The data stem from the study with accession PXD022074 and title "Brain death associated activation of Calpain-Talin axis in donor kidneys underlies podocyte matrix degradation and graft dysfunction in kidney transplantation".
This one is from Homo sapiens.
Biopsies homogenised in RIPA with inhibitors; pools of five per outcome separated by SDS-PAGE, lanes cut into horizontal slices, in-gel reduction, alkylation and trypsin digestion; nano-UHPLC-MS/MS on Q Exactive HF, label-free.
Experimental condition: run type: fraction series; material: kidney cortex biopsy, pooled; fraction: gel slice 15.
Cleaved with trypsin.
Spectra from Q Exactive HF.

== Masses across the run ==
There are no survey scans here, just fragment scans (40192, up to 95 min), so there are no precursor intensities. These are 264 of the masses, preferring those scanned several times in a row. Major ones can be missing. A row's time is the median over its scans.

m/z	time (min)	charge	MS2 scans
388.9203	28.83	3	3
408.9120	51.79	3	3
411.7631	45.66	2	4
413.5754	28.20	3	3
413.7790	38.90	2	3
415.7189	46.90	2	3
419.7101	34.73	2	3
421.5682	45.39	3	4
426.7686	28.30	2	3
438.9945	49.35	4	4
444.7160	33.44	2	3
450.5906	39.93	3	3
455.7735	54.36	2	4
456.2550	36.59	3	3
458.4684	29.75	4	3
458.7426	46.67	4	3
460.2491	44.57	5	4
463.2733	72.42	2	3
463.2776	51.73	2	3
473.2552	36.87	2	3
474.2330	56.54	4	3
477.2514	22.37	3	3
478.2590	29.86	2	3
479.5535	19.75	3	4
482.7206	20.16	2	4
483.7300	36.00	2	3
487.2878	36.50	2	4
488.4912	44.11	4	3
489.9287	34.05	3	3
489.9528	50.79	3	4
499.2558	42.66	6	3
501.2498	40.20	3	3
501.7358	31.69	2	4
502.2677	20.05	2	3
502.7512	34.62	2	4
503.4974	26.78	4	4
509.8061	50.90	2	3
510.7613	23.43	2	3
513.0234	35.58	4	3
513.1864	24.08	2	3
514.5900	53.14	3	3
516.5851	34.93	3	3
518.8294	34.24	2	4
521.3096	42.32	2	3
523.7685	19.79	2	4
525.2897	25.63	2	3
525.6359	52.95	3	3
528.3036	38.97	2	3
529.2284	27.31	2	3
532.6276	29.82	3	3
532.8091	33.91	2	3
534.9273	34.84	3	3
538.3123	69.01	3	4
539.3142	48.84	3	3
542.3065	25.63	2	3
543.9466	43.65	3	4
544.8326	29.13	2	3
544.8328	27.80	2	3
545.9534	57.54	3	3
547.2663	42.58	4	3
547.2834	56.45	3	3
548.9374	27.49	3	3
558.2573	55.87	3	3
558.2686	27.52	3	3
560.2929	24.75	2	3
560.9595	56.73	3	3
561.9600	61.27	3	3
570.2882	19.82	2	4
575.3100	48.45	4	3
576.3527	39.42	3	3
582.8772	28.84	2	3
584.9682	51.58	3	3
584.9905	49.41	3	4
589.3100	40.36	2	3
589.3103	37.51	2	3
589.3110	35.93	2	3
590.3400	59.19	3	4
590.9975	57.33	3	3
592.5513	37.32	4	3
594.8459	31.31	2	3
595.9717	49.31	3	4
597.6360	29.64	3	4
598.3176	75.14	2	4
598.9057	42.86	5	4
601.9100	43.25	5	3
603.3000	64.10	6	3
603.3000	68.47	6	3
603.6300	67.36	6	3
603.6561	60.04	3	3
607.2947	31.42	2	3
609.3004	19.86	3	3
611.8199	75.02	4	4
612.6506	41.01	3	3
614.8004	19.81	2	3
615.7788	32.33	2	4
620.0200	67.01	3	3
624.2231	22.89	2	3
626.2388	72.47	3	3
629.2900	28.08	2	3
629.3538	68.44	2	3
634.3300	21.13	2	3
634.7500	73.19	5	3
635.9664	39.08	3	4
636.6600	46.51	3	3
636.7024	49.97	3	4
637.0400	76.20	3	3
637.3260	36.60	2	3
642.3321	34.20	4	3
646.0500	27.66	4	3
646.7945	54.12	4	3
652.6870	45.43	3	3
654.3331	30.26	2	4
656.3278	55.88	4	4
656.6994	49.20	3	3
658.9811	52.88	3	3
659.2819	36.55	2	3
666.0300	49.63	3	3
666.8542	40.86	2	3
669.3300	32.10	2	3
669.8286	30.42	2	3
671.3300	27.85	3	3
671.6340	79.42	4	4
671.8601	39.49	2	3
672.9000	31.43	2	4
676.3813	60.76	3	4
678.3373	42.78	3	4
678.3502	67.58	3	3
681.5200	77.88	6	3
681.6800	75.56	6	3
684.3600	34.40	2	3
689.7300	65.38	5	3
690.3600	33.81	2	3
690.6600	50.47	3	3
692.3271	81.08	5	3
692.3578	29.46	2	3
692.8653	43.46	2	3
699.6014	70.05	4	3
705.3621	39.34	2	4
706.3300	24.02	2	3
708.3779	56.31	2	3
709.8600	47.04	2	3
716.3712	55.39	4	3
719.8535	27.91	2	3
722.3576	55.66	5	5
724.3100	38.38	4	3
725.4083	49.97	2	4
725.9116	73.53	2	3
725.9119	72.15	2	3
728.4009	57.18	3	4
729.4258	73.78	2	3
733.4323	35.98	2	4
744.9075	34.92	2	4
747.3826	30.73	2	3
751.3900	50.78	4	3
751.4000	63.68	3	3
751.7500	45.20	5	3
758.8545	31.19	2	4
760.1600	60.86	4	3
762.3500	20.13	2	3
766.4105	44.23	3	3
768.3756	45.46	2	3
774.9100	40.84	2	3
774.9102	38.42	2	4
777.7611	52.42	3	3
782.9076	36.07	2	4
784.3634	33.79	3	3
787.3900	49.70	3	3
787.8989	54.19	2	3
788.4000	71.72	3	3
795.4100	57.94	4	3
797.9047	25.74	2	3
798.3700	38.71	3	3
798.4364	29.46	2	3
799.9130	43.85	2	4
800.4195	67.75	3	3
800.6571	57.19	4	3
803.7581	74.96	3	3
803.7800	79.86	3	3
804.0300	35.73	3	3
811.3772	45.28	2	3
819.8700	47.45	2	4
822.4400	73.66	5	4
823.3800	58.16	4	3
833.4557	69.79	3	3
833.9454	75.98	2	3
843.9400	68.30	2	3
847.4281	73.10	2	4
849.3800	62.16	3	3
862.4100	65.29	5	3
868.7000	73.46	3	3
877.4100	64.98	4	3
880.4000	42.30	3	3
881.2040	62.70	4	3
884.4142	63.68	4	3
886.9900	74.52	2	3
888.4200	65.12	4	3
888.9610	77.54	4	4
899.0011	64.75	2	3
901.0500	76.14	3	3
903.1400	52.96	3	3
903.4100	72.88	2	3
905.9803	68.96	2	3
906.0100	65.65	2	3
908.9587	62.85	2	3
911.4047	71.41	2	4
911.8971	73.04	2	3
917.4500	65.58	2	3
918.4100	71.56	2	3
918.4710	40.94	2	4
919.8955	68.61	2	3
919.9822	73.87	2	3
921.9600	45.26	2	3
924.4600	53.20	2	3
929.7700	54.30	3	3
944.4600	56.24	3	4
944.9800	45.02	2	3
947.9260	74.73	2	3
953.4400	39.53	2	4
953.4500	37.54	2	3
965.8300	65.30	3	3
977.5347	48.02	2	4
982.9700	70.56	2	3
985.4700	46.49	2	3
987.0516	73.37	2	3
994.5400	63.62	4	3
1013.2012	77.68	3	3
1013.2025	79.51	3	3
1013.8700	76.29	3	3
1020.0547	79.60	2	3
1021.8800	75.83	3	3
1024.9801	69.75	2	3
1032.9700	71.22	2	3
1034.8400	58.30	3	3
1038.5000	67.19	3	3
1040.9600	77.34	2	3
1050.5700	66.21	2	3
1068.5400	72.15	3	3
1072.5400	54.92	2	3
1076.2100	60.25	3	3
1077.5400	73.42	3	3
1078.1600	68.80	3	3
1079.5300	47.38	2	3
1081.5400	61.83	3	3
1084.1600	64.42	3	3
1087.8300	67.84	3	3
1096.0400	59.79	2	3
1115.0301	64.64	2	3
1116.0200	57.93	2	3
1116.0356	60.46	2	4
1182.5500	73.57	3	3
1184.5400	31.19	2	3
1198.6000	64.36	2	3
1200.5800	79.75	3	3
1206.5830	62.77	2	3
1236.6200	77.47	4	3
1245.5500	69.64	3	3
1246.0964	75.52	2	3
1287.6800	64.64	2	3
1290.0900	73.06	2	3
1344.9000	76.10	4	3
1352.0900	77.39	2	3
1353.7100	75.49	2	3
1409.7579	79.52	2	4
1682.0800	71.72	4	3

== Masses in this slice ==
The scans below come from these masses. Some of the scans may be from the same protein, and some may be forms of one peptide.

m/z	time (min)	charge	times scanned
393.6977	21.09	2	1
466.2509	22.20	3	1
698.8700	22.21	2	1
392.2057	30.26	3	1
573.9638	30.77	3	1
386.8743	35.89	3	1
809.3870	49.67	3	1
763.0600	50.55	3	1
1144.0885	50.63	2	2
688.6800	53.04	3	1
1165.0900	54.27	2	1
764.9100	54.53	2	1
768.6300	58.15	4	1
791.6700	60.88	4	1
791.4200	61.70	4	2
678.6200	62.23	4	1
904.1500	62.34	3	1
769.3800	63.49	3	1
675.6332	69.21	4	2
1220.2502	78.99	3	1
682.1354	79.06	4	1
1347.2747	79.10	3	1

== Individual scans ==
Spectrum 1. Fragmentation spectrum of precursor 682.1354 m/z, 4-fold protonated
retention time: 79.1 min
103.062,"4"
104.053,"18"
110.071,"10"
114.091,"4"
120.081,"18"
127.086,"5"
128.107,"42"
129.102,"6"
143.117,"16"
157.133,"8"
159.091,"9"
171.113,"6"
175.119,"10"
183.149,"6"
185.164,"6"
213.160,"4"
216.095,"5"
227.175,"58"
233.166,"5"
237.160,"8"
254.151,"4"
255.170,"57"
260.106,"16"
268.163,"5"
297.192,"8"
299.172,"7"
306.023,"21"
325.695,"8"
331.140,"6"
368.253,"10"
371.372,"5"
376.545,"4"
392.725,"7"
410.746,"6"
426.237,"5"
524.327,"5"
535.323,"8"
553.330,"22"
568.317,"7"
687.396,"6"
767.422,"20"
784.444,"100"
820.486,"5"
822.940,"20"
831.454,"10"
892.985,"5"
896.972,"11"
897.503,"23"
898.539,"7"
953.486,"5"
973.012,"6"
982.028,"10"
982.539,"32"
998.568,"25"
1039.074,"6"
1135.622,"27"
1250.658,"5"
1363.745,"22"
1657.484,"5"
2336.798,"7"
Ion assignments: {"y_1+": 175.119, "y_4+": 524.327, "y_5+": 687.396, "y_6+": 784.444, "y_6++": 392.725, "y_8+": 998.568, "y_9+": 1135.622, "y_9++": 568.317, "y_10+": 1250.658, "y_11+": 1363.745, "y_13++": 767.422, "y_14++": 831.454, "y_15++": 896.972, "y_17++": 982.028, "b_2+": 255.170, "b_3+": 368.253, "b_6+": 553.330, "b_9+": 820.486, "y_4-NH3++": 254.151, "y_14-NH3++": 822.940, "y_17-H2O++": 973.012, "b_2-H2O+": 237.160, "b_6-H2O+": 535.323, "a_1+": 128.107, "a_2+": 227.175, "internal LG-CO": 143.117, "internal LG": 171.113, "internal VL-CO": 185.164, "internal VL": 213.160, "internal MQ": 260.106, "internal GPL": 268.163, "internal QAV": 299.172, "internal MQA": 331.140, "immonium M": 104.053, "immonium H": 110.071}
ID: (ac)-LVLAGGPLGLMQAVLDHTIPYLHVR
Reliability: 80%
Other possibilities: another sequence or form (20%)
Source protein: Isovaleryl-CoA dehydrogenase, mitochondrial (IVD, P26440), if the peptide is right

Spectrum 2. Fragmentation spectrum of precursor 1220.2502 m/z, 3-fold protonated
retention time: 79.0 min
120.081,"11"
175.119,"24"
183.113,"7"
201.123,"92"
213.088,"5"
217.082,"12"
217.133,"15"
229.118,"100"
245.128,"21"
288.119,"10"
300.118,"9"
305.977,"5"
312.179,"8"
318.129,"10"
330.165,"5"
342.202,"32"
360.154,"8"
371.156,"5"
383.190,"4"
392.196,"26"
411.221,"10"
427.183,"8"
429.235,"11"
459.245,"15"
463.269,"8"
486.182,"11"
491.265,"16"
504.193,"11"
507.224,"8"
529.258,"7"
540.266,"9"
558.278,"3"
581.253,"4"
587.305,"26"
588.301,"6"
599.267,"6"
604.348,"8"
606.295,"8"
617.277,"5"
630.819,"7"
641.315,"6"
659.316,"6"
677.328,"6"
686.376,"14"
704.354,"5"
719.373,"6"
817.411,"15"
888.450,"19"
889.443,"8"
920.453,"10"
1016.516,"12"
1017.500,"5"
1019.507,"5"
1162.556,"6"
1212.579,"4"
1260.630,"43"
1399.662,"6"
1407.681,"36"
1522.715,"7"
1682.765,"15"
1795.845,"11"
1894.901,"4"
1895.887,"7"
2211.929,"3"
Ion assignments: {"y_1+": 175.119, "y_2+": 312.179, "y_3+": 459.245, "y_4+": 587.305, "y_5+": 686.376, "y_6+": 817.411, "y_7+": 888.450, "y_8+": 1016.516, "y_10+": 1260.630, "y_10++": 630.819, "y_11+": 1407.681, "y_11++": 704.354, "y_12+": 1522.715, "y_13+": 1682.765, "y_14+": 1795.845, "y_15+": 1894.901, "y_19++": 1162.556, "b_2+": 229.118, "b_3+": 342.202, "b_4+": 429.235, "b_5+": 558.278, "b_6+": 659.316, "b_4-H2O+": 411.221, "b_5-H2O+": 540.266, "b_6-H2O+": 641.315, "a_2+": 201.123, "internal DP": 213.088, "internal SE": 217.082, "internal PF-CO": 217.133, "internal PF": 245.128, "internal TAD": 288.119, "internal SET-H2O": 300.118, "internal SET": 318.129, "internal LSE": 330.165, "internal DPF": 360.154, "internal PFF": 392.196, "internal PFFV": 491.265, "internal DPFF": 507.224, "internal PFFVL": 604.348, "immonium F": 120.081}
ID: DLLSETADPFFVLNSDVIC(cam)DFPFQAMVQFHR
Reliability: 99%
Source protein: Mannose-1-phosphate guanylyltransferase catalytic subunit beta (GMPPB, Q9Y5P6)

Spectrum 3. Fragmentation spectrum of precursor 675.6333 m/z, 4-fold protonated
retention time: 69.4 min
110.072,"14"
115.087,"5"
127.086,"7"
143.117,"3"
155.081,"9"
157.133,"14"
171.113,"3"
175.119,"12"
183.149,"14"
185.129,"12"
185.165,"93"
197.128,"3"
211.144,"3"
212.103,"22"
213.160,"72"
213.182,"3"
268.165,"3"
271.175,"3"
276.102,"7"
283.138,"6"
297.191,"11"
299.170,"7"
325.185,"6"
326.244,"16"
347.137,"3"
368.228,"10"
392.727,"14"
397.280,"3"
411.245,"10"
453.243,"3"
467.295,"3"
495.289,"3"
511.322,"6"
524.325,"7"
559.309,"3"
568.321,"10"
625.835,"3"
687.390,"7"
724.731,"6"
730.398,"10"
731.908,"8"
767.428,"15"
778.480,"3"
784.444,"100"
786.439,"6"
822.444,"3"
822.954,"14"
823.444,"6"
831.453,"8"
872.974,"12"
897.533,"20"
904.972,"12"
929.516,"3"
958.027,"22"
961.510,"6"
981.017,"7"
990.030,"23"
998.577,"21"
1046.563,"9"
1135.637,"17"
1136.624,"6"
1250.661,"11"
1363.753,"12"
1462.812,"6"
Ion assignments: {"y_1+": 175.119, "y_3+": 411.245, "y_4+": 524.325, "y_5+": 687.390, "y_6+": 784.444, "y_6++": 392.727, "y_7+": 897.533, "y_8+": 998.577, "y_9+": 1135.637, "y_9++": 568.321, "y_10+": 1250.661, "y_10++": 625.835, "y_11+": 1363.753, "y_12+": 1462.812, "y_12++": 731.908, "y_13++": 767.428, "y_14++": 831.453, "y_15++": 904.972, "y_16++": 961.510, "y_17++": 990.030, "y_18++": 1046.563, "y_19+++": 730.398, "b_2+": 213.160, "b_3+": 326.244, "b_4+": 397.280, "b_6+": 511.322, "b_9+": 778.480, "y_9-H2O++": 559.309, "y_14-H2O++": 822.444, "y_14-NH3++": 822.954, "y_15-CH4SO++": 872.974, "y_16-CH4SO++": 929.516, "y_17-CH4SO++": 958.027, "y_17-H2O++": 981.017, "b_22-NH3++": 1136.624, "a_2+": 185.165, "internal GP-CO": 127.086, "internal LG-CO": 143.117, "internal GP": 155.081, "internal LA-CO": 157.133, "internal LG": 171.113, "internal PL-CO": 183.149, "internal LA": 185.129, "internal PL": 211.144, "internal GGP": 212.103, "internal GPL": 268.165, "internal M(ox)Q": 276.102, "internal AGGP": 283.138, "internal QAV": 299.170, "internal GGPL": 325.185, "internal M(ox)QA": 347.137, "immonium H": 110.072}
ID: LVLAGGPLGLM(ox)QAVLDHTIPYLHVR
Reliability: 99%
Source protein: Isovaleryl-CoA dehydrogenase, mitochondrial (IVD, P26440)

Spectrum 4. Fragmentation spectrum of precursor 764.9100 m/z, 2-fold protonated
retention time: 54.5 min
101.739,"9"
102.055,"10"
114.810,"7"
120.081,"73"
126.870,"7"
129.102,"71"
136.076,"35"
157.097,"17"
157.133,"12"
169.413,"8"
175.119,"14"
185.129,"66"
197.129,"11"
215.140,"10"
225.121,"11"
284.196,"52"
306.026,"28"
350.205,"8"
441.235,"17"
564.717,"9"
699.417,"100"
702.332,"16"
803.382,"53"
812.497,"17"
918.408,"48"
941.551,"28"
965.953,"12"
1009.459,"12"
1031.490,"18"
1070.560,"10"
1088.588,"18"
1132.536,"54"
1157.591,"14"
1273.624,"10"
Ion assignments: {"y_1+": 175.119, "y_6+": 702.332, "y_7+": 803.382, "y_8+": 918.408, "y_9+": 1031.490, "y_10+": 1132.536, "b_2+": 185.129, "b_3+": 284.196, "a_2+": 157.133}
ID: ALVITLDTPVC(cam)GNR
Reliability: 99%
Source protein: 2-Hydroxyacid oxidase 2 (HAO2, Q9NYQ3)

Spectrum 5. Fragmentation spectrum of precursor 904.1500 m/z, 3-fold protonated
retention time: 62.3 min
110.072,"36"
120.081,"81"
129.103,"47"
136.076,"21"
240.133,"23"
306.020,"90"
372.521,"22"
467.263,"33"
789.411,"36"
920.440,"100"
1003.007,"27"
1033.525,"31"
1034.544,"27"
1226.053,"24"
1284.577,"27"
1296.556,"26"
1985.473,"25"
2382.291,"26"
Ion assignments: {"y_7+": 789.411, "y_8+": 920.440, "y_9+": 1033.525, "b_5+": 467.263, "internal PAA": 240.133, "immonium H": 110.072, "immonium Y": 136.076}
ID: IPAANILGHENKGVYVLMSGLDLER isolated at M+1
Reliability: 45%
Other possibilities: IPAANILGHEN(deam)KGVYVLMSGLDLER (10%); another sequence or form (45%)
The 1 Da shift has two readings: isotope or deamidation.
Source protein: Isovaleryl-CoA dehydrogenase, mitochondrial (IVD, P26440), if the peptide is right

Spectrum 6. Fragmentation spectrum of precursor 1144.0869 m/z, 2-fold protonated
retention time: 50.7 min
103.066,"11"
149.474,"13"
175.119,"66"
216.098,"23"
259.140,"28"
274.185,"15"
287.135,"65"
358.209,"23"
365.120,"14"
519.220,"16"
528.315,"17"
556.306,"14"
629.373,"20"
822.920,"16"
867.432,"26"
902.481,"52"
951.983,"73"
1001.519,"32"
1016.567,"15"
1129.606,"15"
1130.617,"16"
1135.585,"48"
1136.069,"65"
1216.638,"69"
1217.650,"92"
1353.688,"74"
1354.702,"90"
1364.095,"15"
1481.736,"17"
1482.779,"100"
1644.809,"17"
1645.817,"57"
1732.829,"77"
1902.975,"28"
Ion assignments: {"y_1+": 175.119, "y_2+": 274.185, "y_5+": 629.373, "y_7+": 902.481, "y_9+": 1129.606, "y_10+": 1216.638, "y_11+": 1353.688, "y_13+": 1481.736, "y_14+": 1644.809, "y_14++": 822.920, "b_3+": 216.098, "b_4+": 287.135, "b_7+": 556.306, "a_4+": 259.140, "parent-NH3++": 1135.585, "y_9+ isotope": 1130.617, "y_10+ isotope": 1217.650, "y_11+ isotope": 1354.702}
ID: ASGAVGLSYGAHSNLC(cam)INQLVR
Reliability: 99%
Source protein: Isovaleryl-CoA dehydrogenase, mitochondrial (IVD, P26440)

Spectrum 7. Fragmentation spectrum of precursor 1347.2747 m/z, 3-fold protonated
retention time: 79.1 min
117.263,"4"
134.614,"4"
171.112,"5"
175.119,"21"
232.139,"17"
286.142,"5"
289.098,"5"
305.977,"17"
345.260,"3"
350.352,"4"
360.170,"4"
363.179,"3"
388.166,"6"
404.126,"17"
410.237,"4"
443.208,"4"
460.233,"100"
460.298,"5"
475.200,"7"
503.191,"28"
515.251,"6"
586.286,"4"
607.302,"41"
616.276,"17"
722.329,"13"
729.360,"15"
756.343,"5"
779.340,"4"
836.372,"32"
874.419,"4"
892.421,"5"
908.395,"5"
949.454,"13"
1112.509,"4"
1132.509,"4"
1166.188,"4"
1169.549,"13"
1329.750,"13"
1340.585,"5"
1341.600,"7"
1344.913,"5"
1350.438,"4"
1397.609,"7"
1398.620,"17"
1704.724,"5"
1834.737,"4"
Ion assignments: {"y_1+": 175.119, "y_2+": 232.139, "y_3+": 363.179, "y_4+": 460.233, "y_5+": 607.302, "y_6+": 722.329, "y_7+": 836.372, "y_8+": 949.454, "y_9+": 1112.509, "y_10+": 1169.549, "y_15+": 1704.724, "b_4+": 404.126, "b_5+": 503.191, "b_6+": 616.276, "b_7+": 729.360, "b_8+": 892.421, "y_4-NH3+": 443.208, "b_8-H2O+": 874.419, "parent-NH3+++": 1341.600, "internal VA": 171.112, "internal QC(cam)": 289.098, "internal C(cam)AGV": 388.166}
ID: DC(cam)AGVILYSAEC(cam)ATQVALDGIQC(cam)FGGNGYINDFPMGR
Reliability: 99%
Source protein: Isovaleryl-CoA dehydrogenase, mitochondrial (IVD, P26440)

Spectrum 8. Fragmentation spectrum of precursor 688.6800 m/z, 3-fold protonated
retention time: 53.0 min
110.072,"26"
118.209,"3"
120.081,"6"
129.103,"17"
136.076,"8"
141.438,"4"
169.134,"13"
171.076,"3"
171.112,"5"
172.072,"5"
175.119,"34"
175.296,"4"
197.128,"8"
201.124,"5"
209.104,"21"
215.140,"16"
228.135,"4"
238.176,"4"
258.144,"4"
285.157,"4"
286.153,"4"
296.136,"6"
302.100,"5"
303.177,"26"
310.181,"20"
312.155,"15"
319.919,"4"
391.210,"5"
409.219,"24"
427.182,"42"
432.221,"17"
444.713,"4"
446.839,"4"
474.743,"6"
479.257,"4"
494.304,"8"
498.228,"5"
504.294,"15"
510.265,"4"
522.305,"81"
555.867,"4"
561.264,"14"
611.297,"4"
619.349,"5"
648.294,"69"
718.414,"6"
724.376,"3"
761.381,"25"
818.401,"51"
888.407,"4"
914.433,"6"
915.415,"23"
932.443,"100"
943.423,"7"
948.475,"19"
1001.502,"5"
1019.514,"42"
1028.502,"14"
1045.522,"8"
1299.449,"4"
Ion assignments: {"y_1+": 175.119, "y_2+": 303.177, "y_3+": 432.221, "y_4+": 561.264, "y_5+": 648.294, "y_6+": 761.381, "y_7+": 818.401, "y_8+": 932.443, "y_9+": 1045.522, "b_2+": 209.104, "b_3+": 296.136, "b_4+": 409.219, "b_5+": 522.305, "b_6+": 619.349, "b_6++": 310.181, "b_9+": 948.475, "b_9++": 474.743, "b_10+": 1019.514, "b_10++": 510.265, "y_2-NH3+": 286.153, "y_8-H2O+": 914.433, "y_8-NH3+": 915.415, "y_9-NH3+": 1028.502, "b_4-H2O+": 391.210, "b_5-H2O+": 504.294, "b_10-H2O+": 1001.502, "internal PV-CO": 169.134, "internal GL": 171.112, "internal NG": 172.072, "internal PV": 197.128, "internal SL": 201.124, "internal IN": 228.135, "internal GLS": 258.144, "internal ING": 285.157, "internal DDA": 302.100, "internal PVD": 312.155, "internal PVDD": 427.182, "immonium H": 110.072}
ID: AHSLLPVDDAINGLSEEQR
Reliability: 90%
Source protein: Isovaleryl-CoA dehydrogenase, mitochondrial (IVD, P26440)

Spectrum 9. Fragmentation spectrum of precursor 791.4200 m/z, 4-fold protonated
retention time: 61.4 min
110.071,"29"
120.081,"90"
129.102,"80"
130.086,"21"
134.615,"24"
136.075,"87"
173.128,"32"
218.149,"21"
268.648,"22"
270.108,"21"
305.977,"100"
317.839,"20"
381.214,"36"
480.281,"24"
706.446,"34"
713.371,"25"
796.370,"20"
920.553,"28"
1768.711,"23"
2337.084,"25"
Ion assignments: {"y_2+": 218.149, "y_3+": 381.214, "y_4+": 480.281, "y_6+": 706.446, "y_8+": 920.553, "b_6+": 713.371, "y_1-H2O+": 129.102, "y_1-NH3+": 130.086, "internal N(deam)GP": 270.108, "immonium H": 110.071, "immonium F": 120.081, "immonium Y": 136.075}
ID: KGNHYILNGNKFWITN(deam)GPDADVLIVYAK isolated at M+1
Reliability: 25%
Other possibilities: KGNHYILN(deam)GNKFWITNGPDADVLIVYAK isolated at M+1 (20%); KGNHYILNGNKFWITNGPDADVLIVYAK isolated at M+2 (15%); another sequence or form (40%)
The 1 Da shift has two readings: isotope or deamidation.
Source protein: Isovaleryl-CoA dehydrogenase, mitochondrial (IVD, P26440), if the peptide is right

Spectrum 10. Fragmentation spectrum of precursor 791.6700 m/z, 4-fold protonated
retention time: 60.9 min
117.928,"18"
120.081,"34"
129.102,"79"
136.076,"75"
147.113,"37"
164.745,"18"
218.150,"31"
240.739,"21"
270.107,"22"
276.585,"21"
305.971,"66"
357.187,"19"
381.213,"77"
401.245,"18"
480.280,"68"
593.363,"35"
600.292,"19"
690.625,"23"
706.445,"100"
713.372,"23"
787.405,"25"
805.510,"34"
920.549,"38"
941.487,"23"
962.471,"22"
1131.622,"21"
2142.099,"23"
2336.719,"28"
Ion assignments: {"y_1+": 147.113, "y_2+": 218.150, "y_3+": 381.213, "y_4+": 480.280, "y_5+": 593.363, "y_6+": 706.445, "y_7+": 805.510, "y_8+": 920.549, "b_5+": 600.292, "b_6+": 713.372, "b_6++": 357.187, "b_8+": 941.487, "b_13++": 787.405, "y_1-H2O+": 129.102, "internal GPD": 270.107, "immonium F": 120.081, "immonium Y": 136.076}
ID: KGNHYILN(deam)GNKFWITNGPDADVLIVYAK isolated at M+2
Reliability: 85%
Other possibilities: another sequence or form (15%)
Source protein: Isovaleryl-CoA dehydrogenase, mitochondrial (IVD, P26440)

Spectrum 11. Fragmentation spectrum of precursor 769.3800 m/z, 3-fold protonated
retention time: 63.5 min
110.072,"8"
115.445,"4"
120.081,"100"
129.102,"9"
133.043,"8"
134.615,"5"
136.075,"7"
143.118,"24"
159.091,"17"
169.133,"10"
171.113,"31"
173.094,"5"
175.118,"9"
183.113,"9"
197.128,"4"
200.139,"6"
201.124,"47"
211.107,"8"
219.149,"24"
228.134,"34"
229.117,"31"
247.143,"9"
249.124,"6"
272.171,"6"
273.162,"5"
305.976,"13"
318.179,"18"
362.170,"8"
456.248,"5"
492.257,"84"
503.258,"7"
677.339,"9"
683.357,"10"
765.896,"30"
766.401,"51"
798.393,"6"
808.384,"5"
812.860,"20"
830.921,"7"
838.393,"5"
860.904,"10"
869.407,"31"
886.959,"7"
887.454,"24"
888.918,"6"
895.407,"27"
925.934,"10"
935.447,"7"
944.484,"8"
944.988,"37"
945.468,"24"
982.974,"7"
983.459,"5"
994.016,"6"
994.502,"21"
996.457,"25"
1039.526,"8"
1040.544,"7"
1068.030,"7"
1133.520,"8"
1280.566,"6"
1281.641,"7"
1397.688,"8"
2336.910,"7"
Ion assignments: {"y_1+": 175.118, "y_6+": 677.339, "y_7+": 808.384, "y_8+": 895.407, "y_9+": 996.457, "y_10+": 1133.520, "y_11+": 1280.566, "y_14++": 812.860, "y_15++": 869.407, "y_16++": 925.934, "y_17++": 982.974, "y_18++": 1039.526, "b_2+": 229.117, "b_4+": 456.248, "y_15-NH3++": 860.904, "b_2-H2O+": 211.107, "a_2+": 201.124, "immonium H": 110.072, "immonium F": 120.081, "immonium C(cam)": 133.043}
ID: EVLNILTNEFHTSMALTGC(cam)R
Reliability: 99%
Source protein: 2-Hydroxyacid oxidase 2 (HAO2, Q9NYQ3)

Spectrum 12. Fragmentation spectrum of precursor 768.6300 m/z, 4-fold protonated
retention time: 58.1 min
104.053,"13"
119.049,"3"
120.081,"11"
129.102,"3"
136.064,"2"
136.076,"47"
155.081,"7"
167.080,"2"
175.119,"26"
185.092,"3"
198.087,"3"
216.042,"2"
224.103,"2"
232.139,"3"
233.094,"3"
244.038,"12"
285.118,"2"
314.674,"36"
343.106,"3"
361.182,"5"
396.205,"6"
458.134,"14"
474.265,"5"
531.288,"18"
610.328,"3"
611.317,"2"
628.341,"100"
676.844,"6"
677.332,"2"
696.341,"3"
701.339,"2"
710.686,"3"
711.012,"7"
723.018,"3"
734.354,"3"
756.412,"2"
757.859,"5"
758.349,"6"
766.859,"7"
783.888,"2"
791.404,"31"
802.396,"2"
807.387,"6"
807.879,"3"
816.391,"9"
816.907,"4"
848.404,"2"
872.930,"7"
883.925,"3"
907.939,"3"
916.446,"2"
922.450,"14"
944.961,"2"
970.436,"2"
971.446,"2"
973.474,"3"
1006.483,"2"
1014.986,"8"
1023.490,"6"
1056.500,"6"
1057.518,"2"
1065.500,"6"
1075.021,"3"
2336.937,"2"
Ion assignments: {"y_1+": 175.119, "y_4+": 531.288, "y_5+": 628.341, "y_5++": 314.674, "y_5-H2O+": 610.328, "y_5-NH3+": 611.317, "immonium M": 104.053, "immonium F": 120.081, "immonium Y": 136.076}
ID: VNFEGALFSGYAPDGGLFMPEELPQLDR isolated at M+2
Reliability: 60%
Other possibilities: another sequence or form (40%)
Source protein: Threonine synthase-like 2 (THNSL2, Q86YJ6), if the peptide is right

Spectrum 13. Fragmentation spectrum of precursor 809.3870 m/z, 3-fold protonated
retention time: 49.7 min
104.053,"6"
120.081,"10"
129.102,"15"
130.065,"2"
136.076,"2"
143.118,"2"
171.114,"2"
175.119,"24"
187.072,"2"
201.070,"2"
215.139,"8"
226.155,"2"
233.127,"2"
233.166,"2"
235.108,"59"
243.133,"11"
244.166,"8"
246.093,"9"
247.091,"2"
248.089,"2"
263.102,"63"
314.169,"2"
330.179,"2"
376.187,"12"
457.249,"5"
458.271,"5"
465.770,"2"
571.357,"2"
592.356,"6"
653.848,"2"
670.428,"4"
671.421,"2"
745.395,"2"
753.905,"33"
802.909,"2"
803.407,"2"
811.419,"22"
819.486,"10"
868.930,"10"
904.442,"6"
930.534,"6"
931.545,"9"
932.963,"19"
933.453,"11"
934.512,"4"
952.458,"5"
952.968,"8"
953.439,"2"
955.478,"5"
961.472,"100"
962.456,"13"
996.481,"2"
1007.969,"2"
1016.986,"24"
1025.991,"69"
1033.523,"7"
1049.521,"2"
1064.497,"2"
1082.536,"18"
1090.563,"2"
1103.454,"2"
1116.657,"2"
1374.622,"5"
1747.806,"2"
Ion assignments: {"y_1+": 175.119, "y_5+": 592.356, "y_7+": 819.486, "y_8+": 934.512, "y_11++": 653.848, "y_13++": 753.905, "y_14++": 811.419, "y_15++": 868.930, "y_16++": 904.442, "y_17++": 932.963, "y_18++": 961.472, "y_19++": 1025.991, "y_20++": 1082.536, "b_2+": 263.102, "b_3+": 376.187, "y_13-NH3++": 745.395, "y_14-NH3++": 802.909, "y_18-H2O++": 952.458, "y_19-H2O++": 1016.986, "a_2+": 235.108, "internal EG": 187.072, "internal IT": 215.139, "internal IE": 243.133, "internal SITR": 458.271, "immonium F": 120.081, "y_14-NH3++ isotope": 803.407, "y_18-H2O++ isotope": 952.968}
ID: DFIEGGADDSITRDDNIAAFKR
Reliability: 90%
Source protein: 2-Hydroxyacid oxidase 2 (HAO2, Q9NYQ3)

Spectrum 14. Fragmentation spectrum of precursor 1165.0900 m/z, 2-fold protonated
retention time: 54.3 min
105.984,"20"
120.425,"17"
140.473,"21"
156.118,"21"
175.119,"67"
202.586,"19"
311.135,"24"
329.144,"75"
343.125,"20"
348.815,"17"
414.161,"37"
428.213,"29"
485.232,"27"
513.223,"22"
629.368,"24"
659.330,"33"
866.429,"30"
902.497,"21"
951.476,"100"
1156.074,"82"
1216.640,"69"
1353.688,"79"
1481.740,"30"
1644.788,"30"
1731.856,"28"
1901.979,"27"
Ion assignments: {"y_1+": 175.119, "y_5+": 629.368, "y_7+": 902.497, "y_10+": 1216.640, "y_11+": 1353.688, "y_13+": 1481.740, "y_14+": 1644.788, "y_15+": 1731.856, "y_15++": 866.429, "y_17+": 1901.979, "y_17++": 951.476, "b_4+": 329.144, "b_5+": 428.213, "b_6+": 485.232, "b_4-H2O+": 311.135, "parent-H2O++": 1156.074}
ID: (ac)-ASGAVGLSYGAHSNLC(cam)INQLVR
Reliability: 35%
Other possibilities: another sequence or form (65%)
Source protein: Isovaleryl-CoA dehydrogenase, mitochondrial (IVD, P26440), if the peptide is right

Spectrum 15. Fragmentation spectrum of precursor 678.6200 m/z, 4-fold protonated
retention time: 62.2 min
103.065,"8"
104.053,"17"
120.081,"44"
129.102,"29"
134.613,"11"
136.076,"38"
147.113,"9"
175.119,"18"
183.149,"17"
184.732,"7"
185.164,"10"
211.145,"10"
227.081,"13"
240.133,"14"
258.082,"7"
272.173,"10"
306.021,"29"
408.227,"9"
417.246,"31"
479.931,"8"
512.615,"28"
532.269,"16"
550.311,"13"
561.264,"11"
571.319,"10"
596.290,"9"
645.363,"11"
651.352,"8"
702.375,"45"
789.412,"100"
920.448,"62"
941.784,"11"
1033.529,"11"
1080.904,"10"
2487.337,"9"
Ion assignments: {"y_1+": 175.119, "y_3+": 417.246, "y_4+": 532.269, "y_5+": 645.363, "y_6+": 702.375, "y_7+": 789.412, "y_8+": 920.448, "y_9+": 1033.529, "b_2+": 211.145, "a_2+": 183.149, "internal PAA": 240.133, "immonium M": 104.053, "immonium Y": 136.076}
ID: IPAANILGHENKGVYVLMSGLDLER isolated at M+2
Reliability: 80%
Other possibilities: another sequence or form (20%)
Source protein: Isovaleryl-CoA dehydrogenase, mitochondrial (IVD, P26440), if the peptide is right

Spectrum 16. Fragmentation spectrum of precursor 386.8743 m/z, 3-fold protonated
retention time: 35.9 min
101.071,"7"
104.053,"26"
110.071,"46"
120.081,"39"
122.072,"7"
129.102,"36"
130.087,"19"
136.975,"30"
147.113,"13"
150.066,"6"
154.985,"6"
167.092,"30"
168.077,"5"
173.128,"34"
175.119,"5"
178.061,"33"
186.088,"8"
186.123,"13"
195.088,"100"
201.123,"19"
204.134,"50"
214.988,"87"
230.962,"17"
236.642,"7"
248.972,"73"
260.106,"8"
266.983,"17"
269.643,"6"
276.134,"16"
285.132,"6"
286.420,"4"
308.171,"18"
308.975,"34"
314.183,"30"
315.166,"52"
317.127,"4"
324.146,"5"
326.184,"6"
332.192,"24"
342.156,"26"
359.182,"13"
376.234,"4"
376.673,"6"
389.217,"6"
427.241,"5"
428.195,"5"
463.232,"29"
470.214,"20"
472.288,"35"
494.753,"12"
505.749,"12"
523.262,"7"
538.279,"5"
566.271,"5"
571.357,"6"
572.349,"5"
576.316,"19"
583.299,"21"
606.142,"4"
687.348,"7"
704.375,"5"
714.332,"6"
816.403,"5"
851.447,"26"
Ion assignments: {"y_1+": 147.113, "y_2+": 204.134, "y_3+": 332.192, "y_4+": 463.232, "y_5+": 576.316, "y_6+": 704.375, "y_7+": 851.447, "y_8++": 494.753, "y_9++": 523.262, "b_3+": 308.171, "b_5+": 583.299, "y_1-H2O+": 129.102, "y_1-NH3+": 130.087, "y_2-H2O+": 186.123, "y_3-H2O+": 314.183, "y_3-NH3+": 315.166, "y_6-NH3+": 687.348, "b_5-NH3+": 566.271, "internal MQG": 317.127, "internal GHF": 342.156, "internal FQL": 389.217, "internal GHFQ": 470.214, "immonium Q": 101.071, "immonium M": 104.053, "immonium H": 110.071, "immonium F": 120.081}
ID: IGHFQLMQGK
Reliability: 99%
Source protein: Isovaleryl-CoA dehydrogenase, mitochondrial (IVD, P26440)

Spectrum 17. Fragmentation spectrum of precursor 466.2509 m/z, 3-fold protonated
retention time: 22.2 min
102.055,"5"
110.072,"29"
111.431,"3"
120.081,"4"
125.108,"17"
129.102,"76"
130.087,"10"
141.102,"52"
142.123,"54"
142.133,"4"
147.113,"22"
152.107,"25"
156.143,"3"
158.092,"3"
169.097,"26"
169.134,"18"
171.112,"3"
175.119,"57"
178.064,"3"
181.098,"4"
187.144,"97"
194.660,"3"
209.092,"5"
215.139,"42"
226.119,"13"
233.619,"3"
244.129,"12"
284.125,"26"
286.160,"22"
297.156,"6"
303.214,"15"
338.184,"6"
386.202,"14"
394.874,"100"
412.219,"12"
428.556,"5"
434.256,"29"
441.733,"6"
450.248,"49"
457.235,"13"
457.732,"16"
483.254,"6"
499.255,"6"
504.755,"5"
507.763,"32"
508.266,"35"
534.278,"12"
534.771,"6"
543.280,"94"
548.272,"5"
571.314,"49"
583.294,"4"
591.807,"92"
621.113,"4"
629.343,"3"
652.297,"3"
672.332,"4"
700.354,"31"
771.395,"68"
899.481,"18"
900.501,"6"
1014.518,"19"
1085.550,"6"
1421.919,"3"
Ion assignments: {"y_1+": 175.119, "y_2+": 303.214, "y_3+": 434.256, "y_4+": 571.314, "y_4++": 286.160, "y_5+": 700.354, "y_6+": 771.395, "y_6++": 386.202, "y_7+": 899.481, "y_7++": 450.248, "y_8+": 1014.518, "y_8++": 507.763, "y_9+": 1085.550, "y_9++": 543.280, "y_10++": 591.807, "y_10+++": 394.874, "y_11+++": 428.556, "b_2+": 215.139, "y_1-NH3+": 158.092, "y_7-NH3++": 441.733, "y_9-H2O++": 534.278, "y_9-NH3++": 534.771, "y_10-NH3++": 583.294, "a_2+": 187.144, "internal PA-CO": 141.102, "internal PA": 169.097, "internal DK": 244.129, "internal PAD": 284.125, "internal PADK": 412.219, "internal PADKA": 483.254, "immonium E": 102.055, "immonium H": 110.072, "y_8++ isotope": 508.266}
ID: LTPADKAEHMKR
Reliability: 99%
Source protein: Lipid droplet-regulating VLDL assembly factor AUP1 (AUP1, Q9Y679)

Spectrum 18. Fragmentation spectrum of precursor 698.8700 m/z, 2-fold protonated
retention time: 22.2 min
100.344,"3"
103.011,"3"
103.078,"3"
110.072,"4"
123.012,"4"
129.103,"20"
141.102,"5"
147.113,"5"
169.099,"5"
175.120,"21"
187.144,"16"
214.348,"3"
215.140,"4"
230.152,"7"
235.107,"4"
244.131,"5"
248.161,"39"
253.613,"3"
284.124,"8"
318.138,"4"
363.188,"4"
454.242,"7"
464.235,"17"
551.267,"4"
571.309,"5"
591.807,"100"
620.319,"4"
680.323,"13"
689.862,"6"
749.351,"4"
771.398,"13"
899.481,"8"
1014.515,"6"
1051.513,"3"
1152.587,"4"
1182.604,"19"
The same neutral mass as scan 17, at another charge and at about the same time. Shared peaks include scan 17's b_2+, y_1+, y_4+, y_6+, y_7+, y_8+ and y_10++.
Ion assignments: {"y_1+": 175.120, "y_4+": 571.309, "y_6+": 771.398, "y_7+": 899.481, "y_8+": 1014.515, "y_10+": 1182.604, "y_10++": 591.807, "b_2+": 215.140, "a_2+": 187.144, "parent-H2O++": 689.862, "internal PA-CO": 141.102, "internal PA": 169.099, "internal DK": 244.131, "internal PAD": 284.124, "immonium H": 110.072}
ID: LTPADKAEHMKR
Reliability: 99%
Source protein: Lipid droplet-regulating VLDL assembly factor AUP1 (AUP1, Q9Y679)

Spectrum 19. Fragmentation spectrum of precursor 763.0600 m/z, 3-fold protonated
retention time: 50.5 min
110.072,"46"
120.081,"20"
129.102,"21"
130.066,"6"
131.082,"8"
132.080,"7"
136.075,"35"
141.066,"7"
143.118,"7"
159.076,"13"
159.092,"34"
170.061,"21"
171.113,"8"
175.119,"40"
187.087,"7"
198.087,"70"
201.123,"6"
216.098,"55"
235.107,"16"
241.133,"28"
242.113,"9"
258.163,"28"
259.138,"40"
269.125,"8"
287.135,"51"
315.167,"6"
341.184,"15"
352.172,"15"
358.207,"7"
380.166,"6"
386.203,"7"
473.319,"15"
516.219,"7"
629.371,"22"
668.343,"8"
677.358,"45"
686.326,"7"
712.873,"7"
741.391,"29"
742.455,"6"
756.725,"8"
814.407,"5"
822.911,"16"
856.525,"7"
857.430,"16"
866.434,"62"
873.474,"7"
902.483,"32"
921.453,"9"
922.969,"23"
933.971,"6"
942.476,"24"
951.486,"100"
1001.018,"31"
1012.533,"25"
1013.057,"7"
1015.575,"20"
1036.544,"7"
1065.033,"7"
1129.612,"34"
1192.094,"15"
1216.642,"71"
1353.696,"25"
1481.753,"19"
Same neutral mass as scan 6, in a different charge state and at about the same time. Shared peaks include that scan's y_1+, y_5+, y_7+, y_9+, y_10+, y_11+, y_13+ and y_14++.
Ion assignments: {"y_1+": 175.119, "y_5+": 629.371, "y_6+": 742.455, "y_7+": 902.483, "y_8+": 1015.575, "y_9+": 1129.612, "y_10+": 1216.642, "y_11+": 1353.696, "y_11++": 677.358, "y_12++": 712.873, "y_13+": 1481.753, "y_13++": 741.391, "y_14++": 822.911, "y_15++": 866.434, "y_16++": 922.969, "y_17++": 951.486, "y_18++": 1001.018, "y_19++": 1036.544, "y_20++": 1065.033, "b_2+": 159.076, "b_3+": 216.098, "b_4+": 287.135, "b_5+": 386.203, "y_11-H2O++": 668.343, "y_14-NH3++": 814.407, "y_15-H2O++": 857.430, "y_17-H2O++": 942.476, "b_2-H2O+": 141.066, "b_3-H2O+": 198.087, "b_4-H2O+": 269.125, "a_2+": 131.082, "a_4+": 259.138, "a_5+": 358.207, "internal AV-CO": 143.118, "internal AV": 171.113, "internal LS": 201.123, "internal SNL": 315.167, "internal C(cam)INQ": 516.219, "immonium H": 110.072, "immonium Y": 136.075}
ID: ASGAVGLSYGAHSNLC(cam)INQLVR
Reliability: 99%
Source protein: Isovaleryl-CoA dehydrogenase, mitochondrial (IVD, P26440)

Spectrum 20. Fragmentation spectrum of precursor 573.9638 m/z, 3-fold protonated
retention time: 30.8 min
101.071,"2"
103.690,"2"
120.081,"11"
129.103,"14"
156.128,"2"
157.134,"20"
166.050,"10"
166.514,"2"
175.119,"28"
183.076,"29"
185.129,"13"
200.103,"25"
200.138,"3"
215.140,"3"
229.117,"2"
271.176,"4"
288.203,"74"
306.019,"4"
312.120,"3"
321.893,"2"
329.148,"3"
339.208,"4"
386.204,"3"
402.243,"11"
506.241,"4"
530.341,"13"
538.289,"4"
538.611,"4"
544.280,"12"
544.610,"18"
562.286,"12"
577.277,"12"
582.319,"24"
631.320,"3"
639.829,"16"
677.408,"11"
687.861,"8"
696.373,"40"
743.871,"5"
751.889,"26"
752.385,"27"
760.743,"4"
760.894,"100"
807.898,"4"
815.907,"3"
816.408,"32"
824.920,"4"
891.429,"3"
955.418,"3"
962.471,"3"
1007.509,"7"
Ion assignments: {"y_1+": 175.119, "y_2+": 288.203, "y_3+": 402.243, "y_4+": 530.341, "y_5+": 677.408, "y_5++": 339.208, "y_9++": 582.319, "y_10++": 639.829, "y_11++": 696.373, "y_12++": 760.894, "y_13++": 824.920, "b_2+": 200.103, "b_3+": 329.148, "y_2-NH3+": 271.176, "y_10-NH3++": 631.320, "y_11-NH3++": 687.861, "y_12-H2O++": 751.889, "y_12-NH3++": 752.385, "y_13-NH3++": 816.408, "b_2-NH3+": 183.076, "b_3-NH3+": 312.120, "internal ID": 229.117, "immonium Q": 101.071, "immonium F": 120.081}
ID: AQEIDRSNEFKNLR
Reliability: 99%
Source protein: Isovaleryl-CoA dehydrogenase, mitochondrial (IVD, P26440)

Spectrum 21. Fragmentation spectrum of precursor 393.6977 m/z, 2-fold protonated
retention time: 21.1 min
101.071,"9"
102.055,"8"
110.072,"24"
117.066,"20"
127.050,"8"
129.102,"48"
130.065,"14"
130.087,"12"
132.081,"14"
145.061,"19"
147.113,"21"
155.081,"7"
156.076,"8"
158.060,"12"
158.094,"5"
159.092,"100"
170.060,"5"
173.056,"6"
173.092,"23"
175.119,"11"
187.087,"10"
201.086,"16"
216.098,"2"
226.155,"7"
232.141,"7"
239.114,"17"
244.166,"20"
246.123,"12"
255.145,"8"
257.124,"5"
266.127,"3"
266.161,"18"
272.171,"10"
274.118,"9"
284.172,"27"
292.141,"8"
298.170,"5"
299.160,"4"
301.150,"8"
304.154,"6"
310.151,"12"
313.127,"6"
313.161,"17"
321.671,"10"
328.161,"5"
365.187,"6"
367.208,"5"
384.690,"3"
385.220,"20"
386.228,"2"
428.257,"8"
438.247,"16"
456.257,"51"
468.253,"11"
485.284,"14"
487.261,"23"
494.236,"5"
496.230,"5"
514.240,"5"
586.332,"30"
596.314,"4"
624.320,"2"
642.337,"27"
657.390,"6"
Ion assignments: {"y_1+": 147.113, "y_2+": 284.172, "y_3+": 385.220, "y_4+": 456.257, "y_5+": 642.337, "y_5++": 321.671, "y_6++": 365.187, "b_2+": 145.061, "y_1-H2O+": 129.102, "y_1-NH3+": 130.087, "y_2-H2O+": 266.161, "y_3-H2O+": 367.208, "y_4-H2O+": 438.247, "y_5-H2O+": 624.320, "y_5-NH3++": 313.161, "b_2-H2O+": 127.050, "b_3-H2O+": 313.127, "a_2+": 117.066, "parent-H2O++": 384.690, "internal AT-H2O": 155.081, "internal AT": 173.092, "internal TH": 239.114, "internal SW-CO": 246.123, "internal SW": 274.118, "internal ATH-H2O": 292.141, "internal ATH": 310.151, "internal WATH": 496.230, "immonium H": 110.072, "immonium W": 159.092}
ID: GSWATHK
Reliability: 99%
Source protein: Methionine aminopeptidase 1 (METAP1, P53582)

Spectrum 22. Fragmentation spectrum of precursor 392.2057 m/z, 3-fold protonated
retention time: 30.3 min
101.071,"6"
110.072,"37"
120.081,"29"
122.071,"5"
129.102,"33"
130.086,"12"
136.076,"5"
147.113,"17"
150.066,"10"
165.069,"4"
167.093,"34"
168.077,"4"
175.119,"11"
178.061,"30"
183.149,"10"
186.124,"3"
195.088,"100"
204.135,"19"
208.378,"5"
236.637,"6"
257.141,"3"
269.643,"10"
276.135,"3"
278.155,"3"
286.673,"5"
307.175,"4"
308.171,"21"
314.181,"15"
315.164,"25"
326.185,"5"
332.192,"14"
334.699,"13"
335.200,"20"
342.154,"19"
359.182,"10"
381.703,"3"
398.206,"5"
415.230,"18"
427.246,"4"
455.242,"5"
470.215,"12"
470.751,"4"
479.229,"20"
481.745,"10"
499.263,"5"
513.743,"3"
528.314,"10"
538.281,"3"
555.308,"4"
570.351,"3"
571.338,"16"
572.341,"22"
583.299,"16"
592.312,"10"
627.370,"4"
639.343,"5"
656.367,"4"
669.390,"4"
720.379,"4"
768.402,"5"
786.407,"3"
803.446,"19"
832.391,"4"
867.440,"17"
Relative to scan 16, the neutral mass is about 15.99 Da heavier. The peaks in common include that scan's b_3+, b_5+, y_1+, y_2+ and y_3+. Shifted by that mass: scan 16's y_4+ to 479.229, y_5+ to 592.312, y_6+ to 720.379, y_7+ to 867.440.
Ion assignments: {"y_1+": 147.113, "y_2+": 204.135, "y_3+": 332.192, "y_4+": 479.229, "y_5+": 592.312, "y_6+": 720.379, "y_7+": 867.440, "b_3+": 308.171, "b_4+": 455.242, "b_5+": 583.299, "y_1-H2O+": 129.102, "y_1-NH3+": 130.086, "y_2-H2O+": 186.124, "y_3-H2O+": 314.181, "y_3-NH3+": 315.164, "y_4-CH4SO+": 415.230, "y_5-CH4SO+": 528.314, "y_7-CH4SO+": 803.446, "a_4+": 427.246, "a_5+": 555.308, "internal GHF": 342.154, "internal GHFQ": 470.215, "immonium Q": 101.071, "immonium H": 110.072, "immonium F": 120.081}
ID: IGHFQLM(ox)QGK
Reliability: 99%
Source protein: Isovaleryl-CoA dehydrogenase, mitochondrial (IVD, P26440)

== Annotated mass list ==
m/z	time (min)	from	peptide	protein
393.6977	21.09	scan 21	GSWATHK	METAP1
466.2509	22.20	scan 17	LTPADKAEHMKR	AUP1
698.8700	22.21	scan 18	LTPADKAEHMKR	AUP1
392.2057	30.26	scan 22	IGHFQLM(ox)QGK	IVD
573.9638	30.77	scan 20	AQEIDRSNEFKNLR	IVD
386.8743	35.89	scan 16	IGHFQLMQGK	IVD
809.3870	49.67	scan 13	DFIEGGADDSITRDDNIAAFKR	HAO2
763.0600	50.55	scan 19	ASGAVGLSYGAHSNLC(cam)INQLVR	IVD
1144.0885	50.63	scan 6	ASGAVGLSYGAHSNLC(cam)INQLVR	IVD
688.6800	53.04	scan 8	AHSLLPVDDAINGLSEEQR	IVD
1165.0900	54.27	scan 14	(ac)-ASGAVGLSYGAHSNLC(cam)INQLVR (only a guess)	IVD, if the peptide is right
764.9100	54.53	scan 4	ALVITLDTPVC(cam)GNR	HAO2
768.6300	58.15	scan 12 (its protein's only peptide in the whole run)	VNFEGALFSGYAPDGGLFMPEELPQLDR isolated at M+2 (uncertain)	THNSL2, if the peptide is right (rests on one peptide)
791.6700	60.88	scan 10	KGNHYILN(deam)GNKFWITNGPDADVLIVYAK isolated at M+2	IVD
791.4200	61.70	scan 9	KGNHYILNGNKFWITN(deam)GPDADVLIVYAK isolated at M+1 (only a guess)	IVD, if the peptide is right
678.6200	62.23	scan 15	IPAANILGHENKGVYVLMSGLDLER isolated at M+2 (uncertain)	IVD, if the peptide is right
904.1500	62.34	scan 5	IPAANILGHENKGVYVLMSGLDLER isolated at M+1 (only a guess)	IVD, if the peptide is right
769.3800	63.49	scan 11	EVLNILTNEFHTSMALTGC(cam)R	HAO2
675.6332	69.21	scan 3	LVLAGGPLGLM(ox)QAVLDHTIPYLHVR	IVD
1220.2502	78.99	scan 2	DLLSETADPFFVLNSDVIC(cam)DFPFQAMVQFHR	GMPPB
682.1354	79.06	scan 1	(ac)-LVLAGGPLGLMQAVLDHTIPYLHVR (uncertain)	IVD, if the peptide is right
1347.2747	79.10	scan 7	DC(cam)AGVILYSAEC(cam)ATQVALDGIQC(cam)FGGNGYINDFPMGR	IVD

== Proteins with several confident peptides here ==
- Scans 3, 6, 7, 8, 10, 16, 19, 20 and 22: 7 peptides of Isovaleryl-CoA dehydrogenase, mitochondrial (IVD, P26440). These scans cover residues 32-50, 68-81, 121-142, 186-213, 288-312, 319-328 and 359-395 of its 426 residues. Scans 1, 5, 9, 14 and 15 may belong here too.
- Scans 4, 11 and 13: 3 peptides of 2-Hydroxyacid oxidase 2 (HAO2, Q9NYQ3). These scans cover residues 23-44, 152-165 and 317-336 of its 351 residues.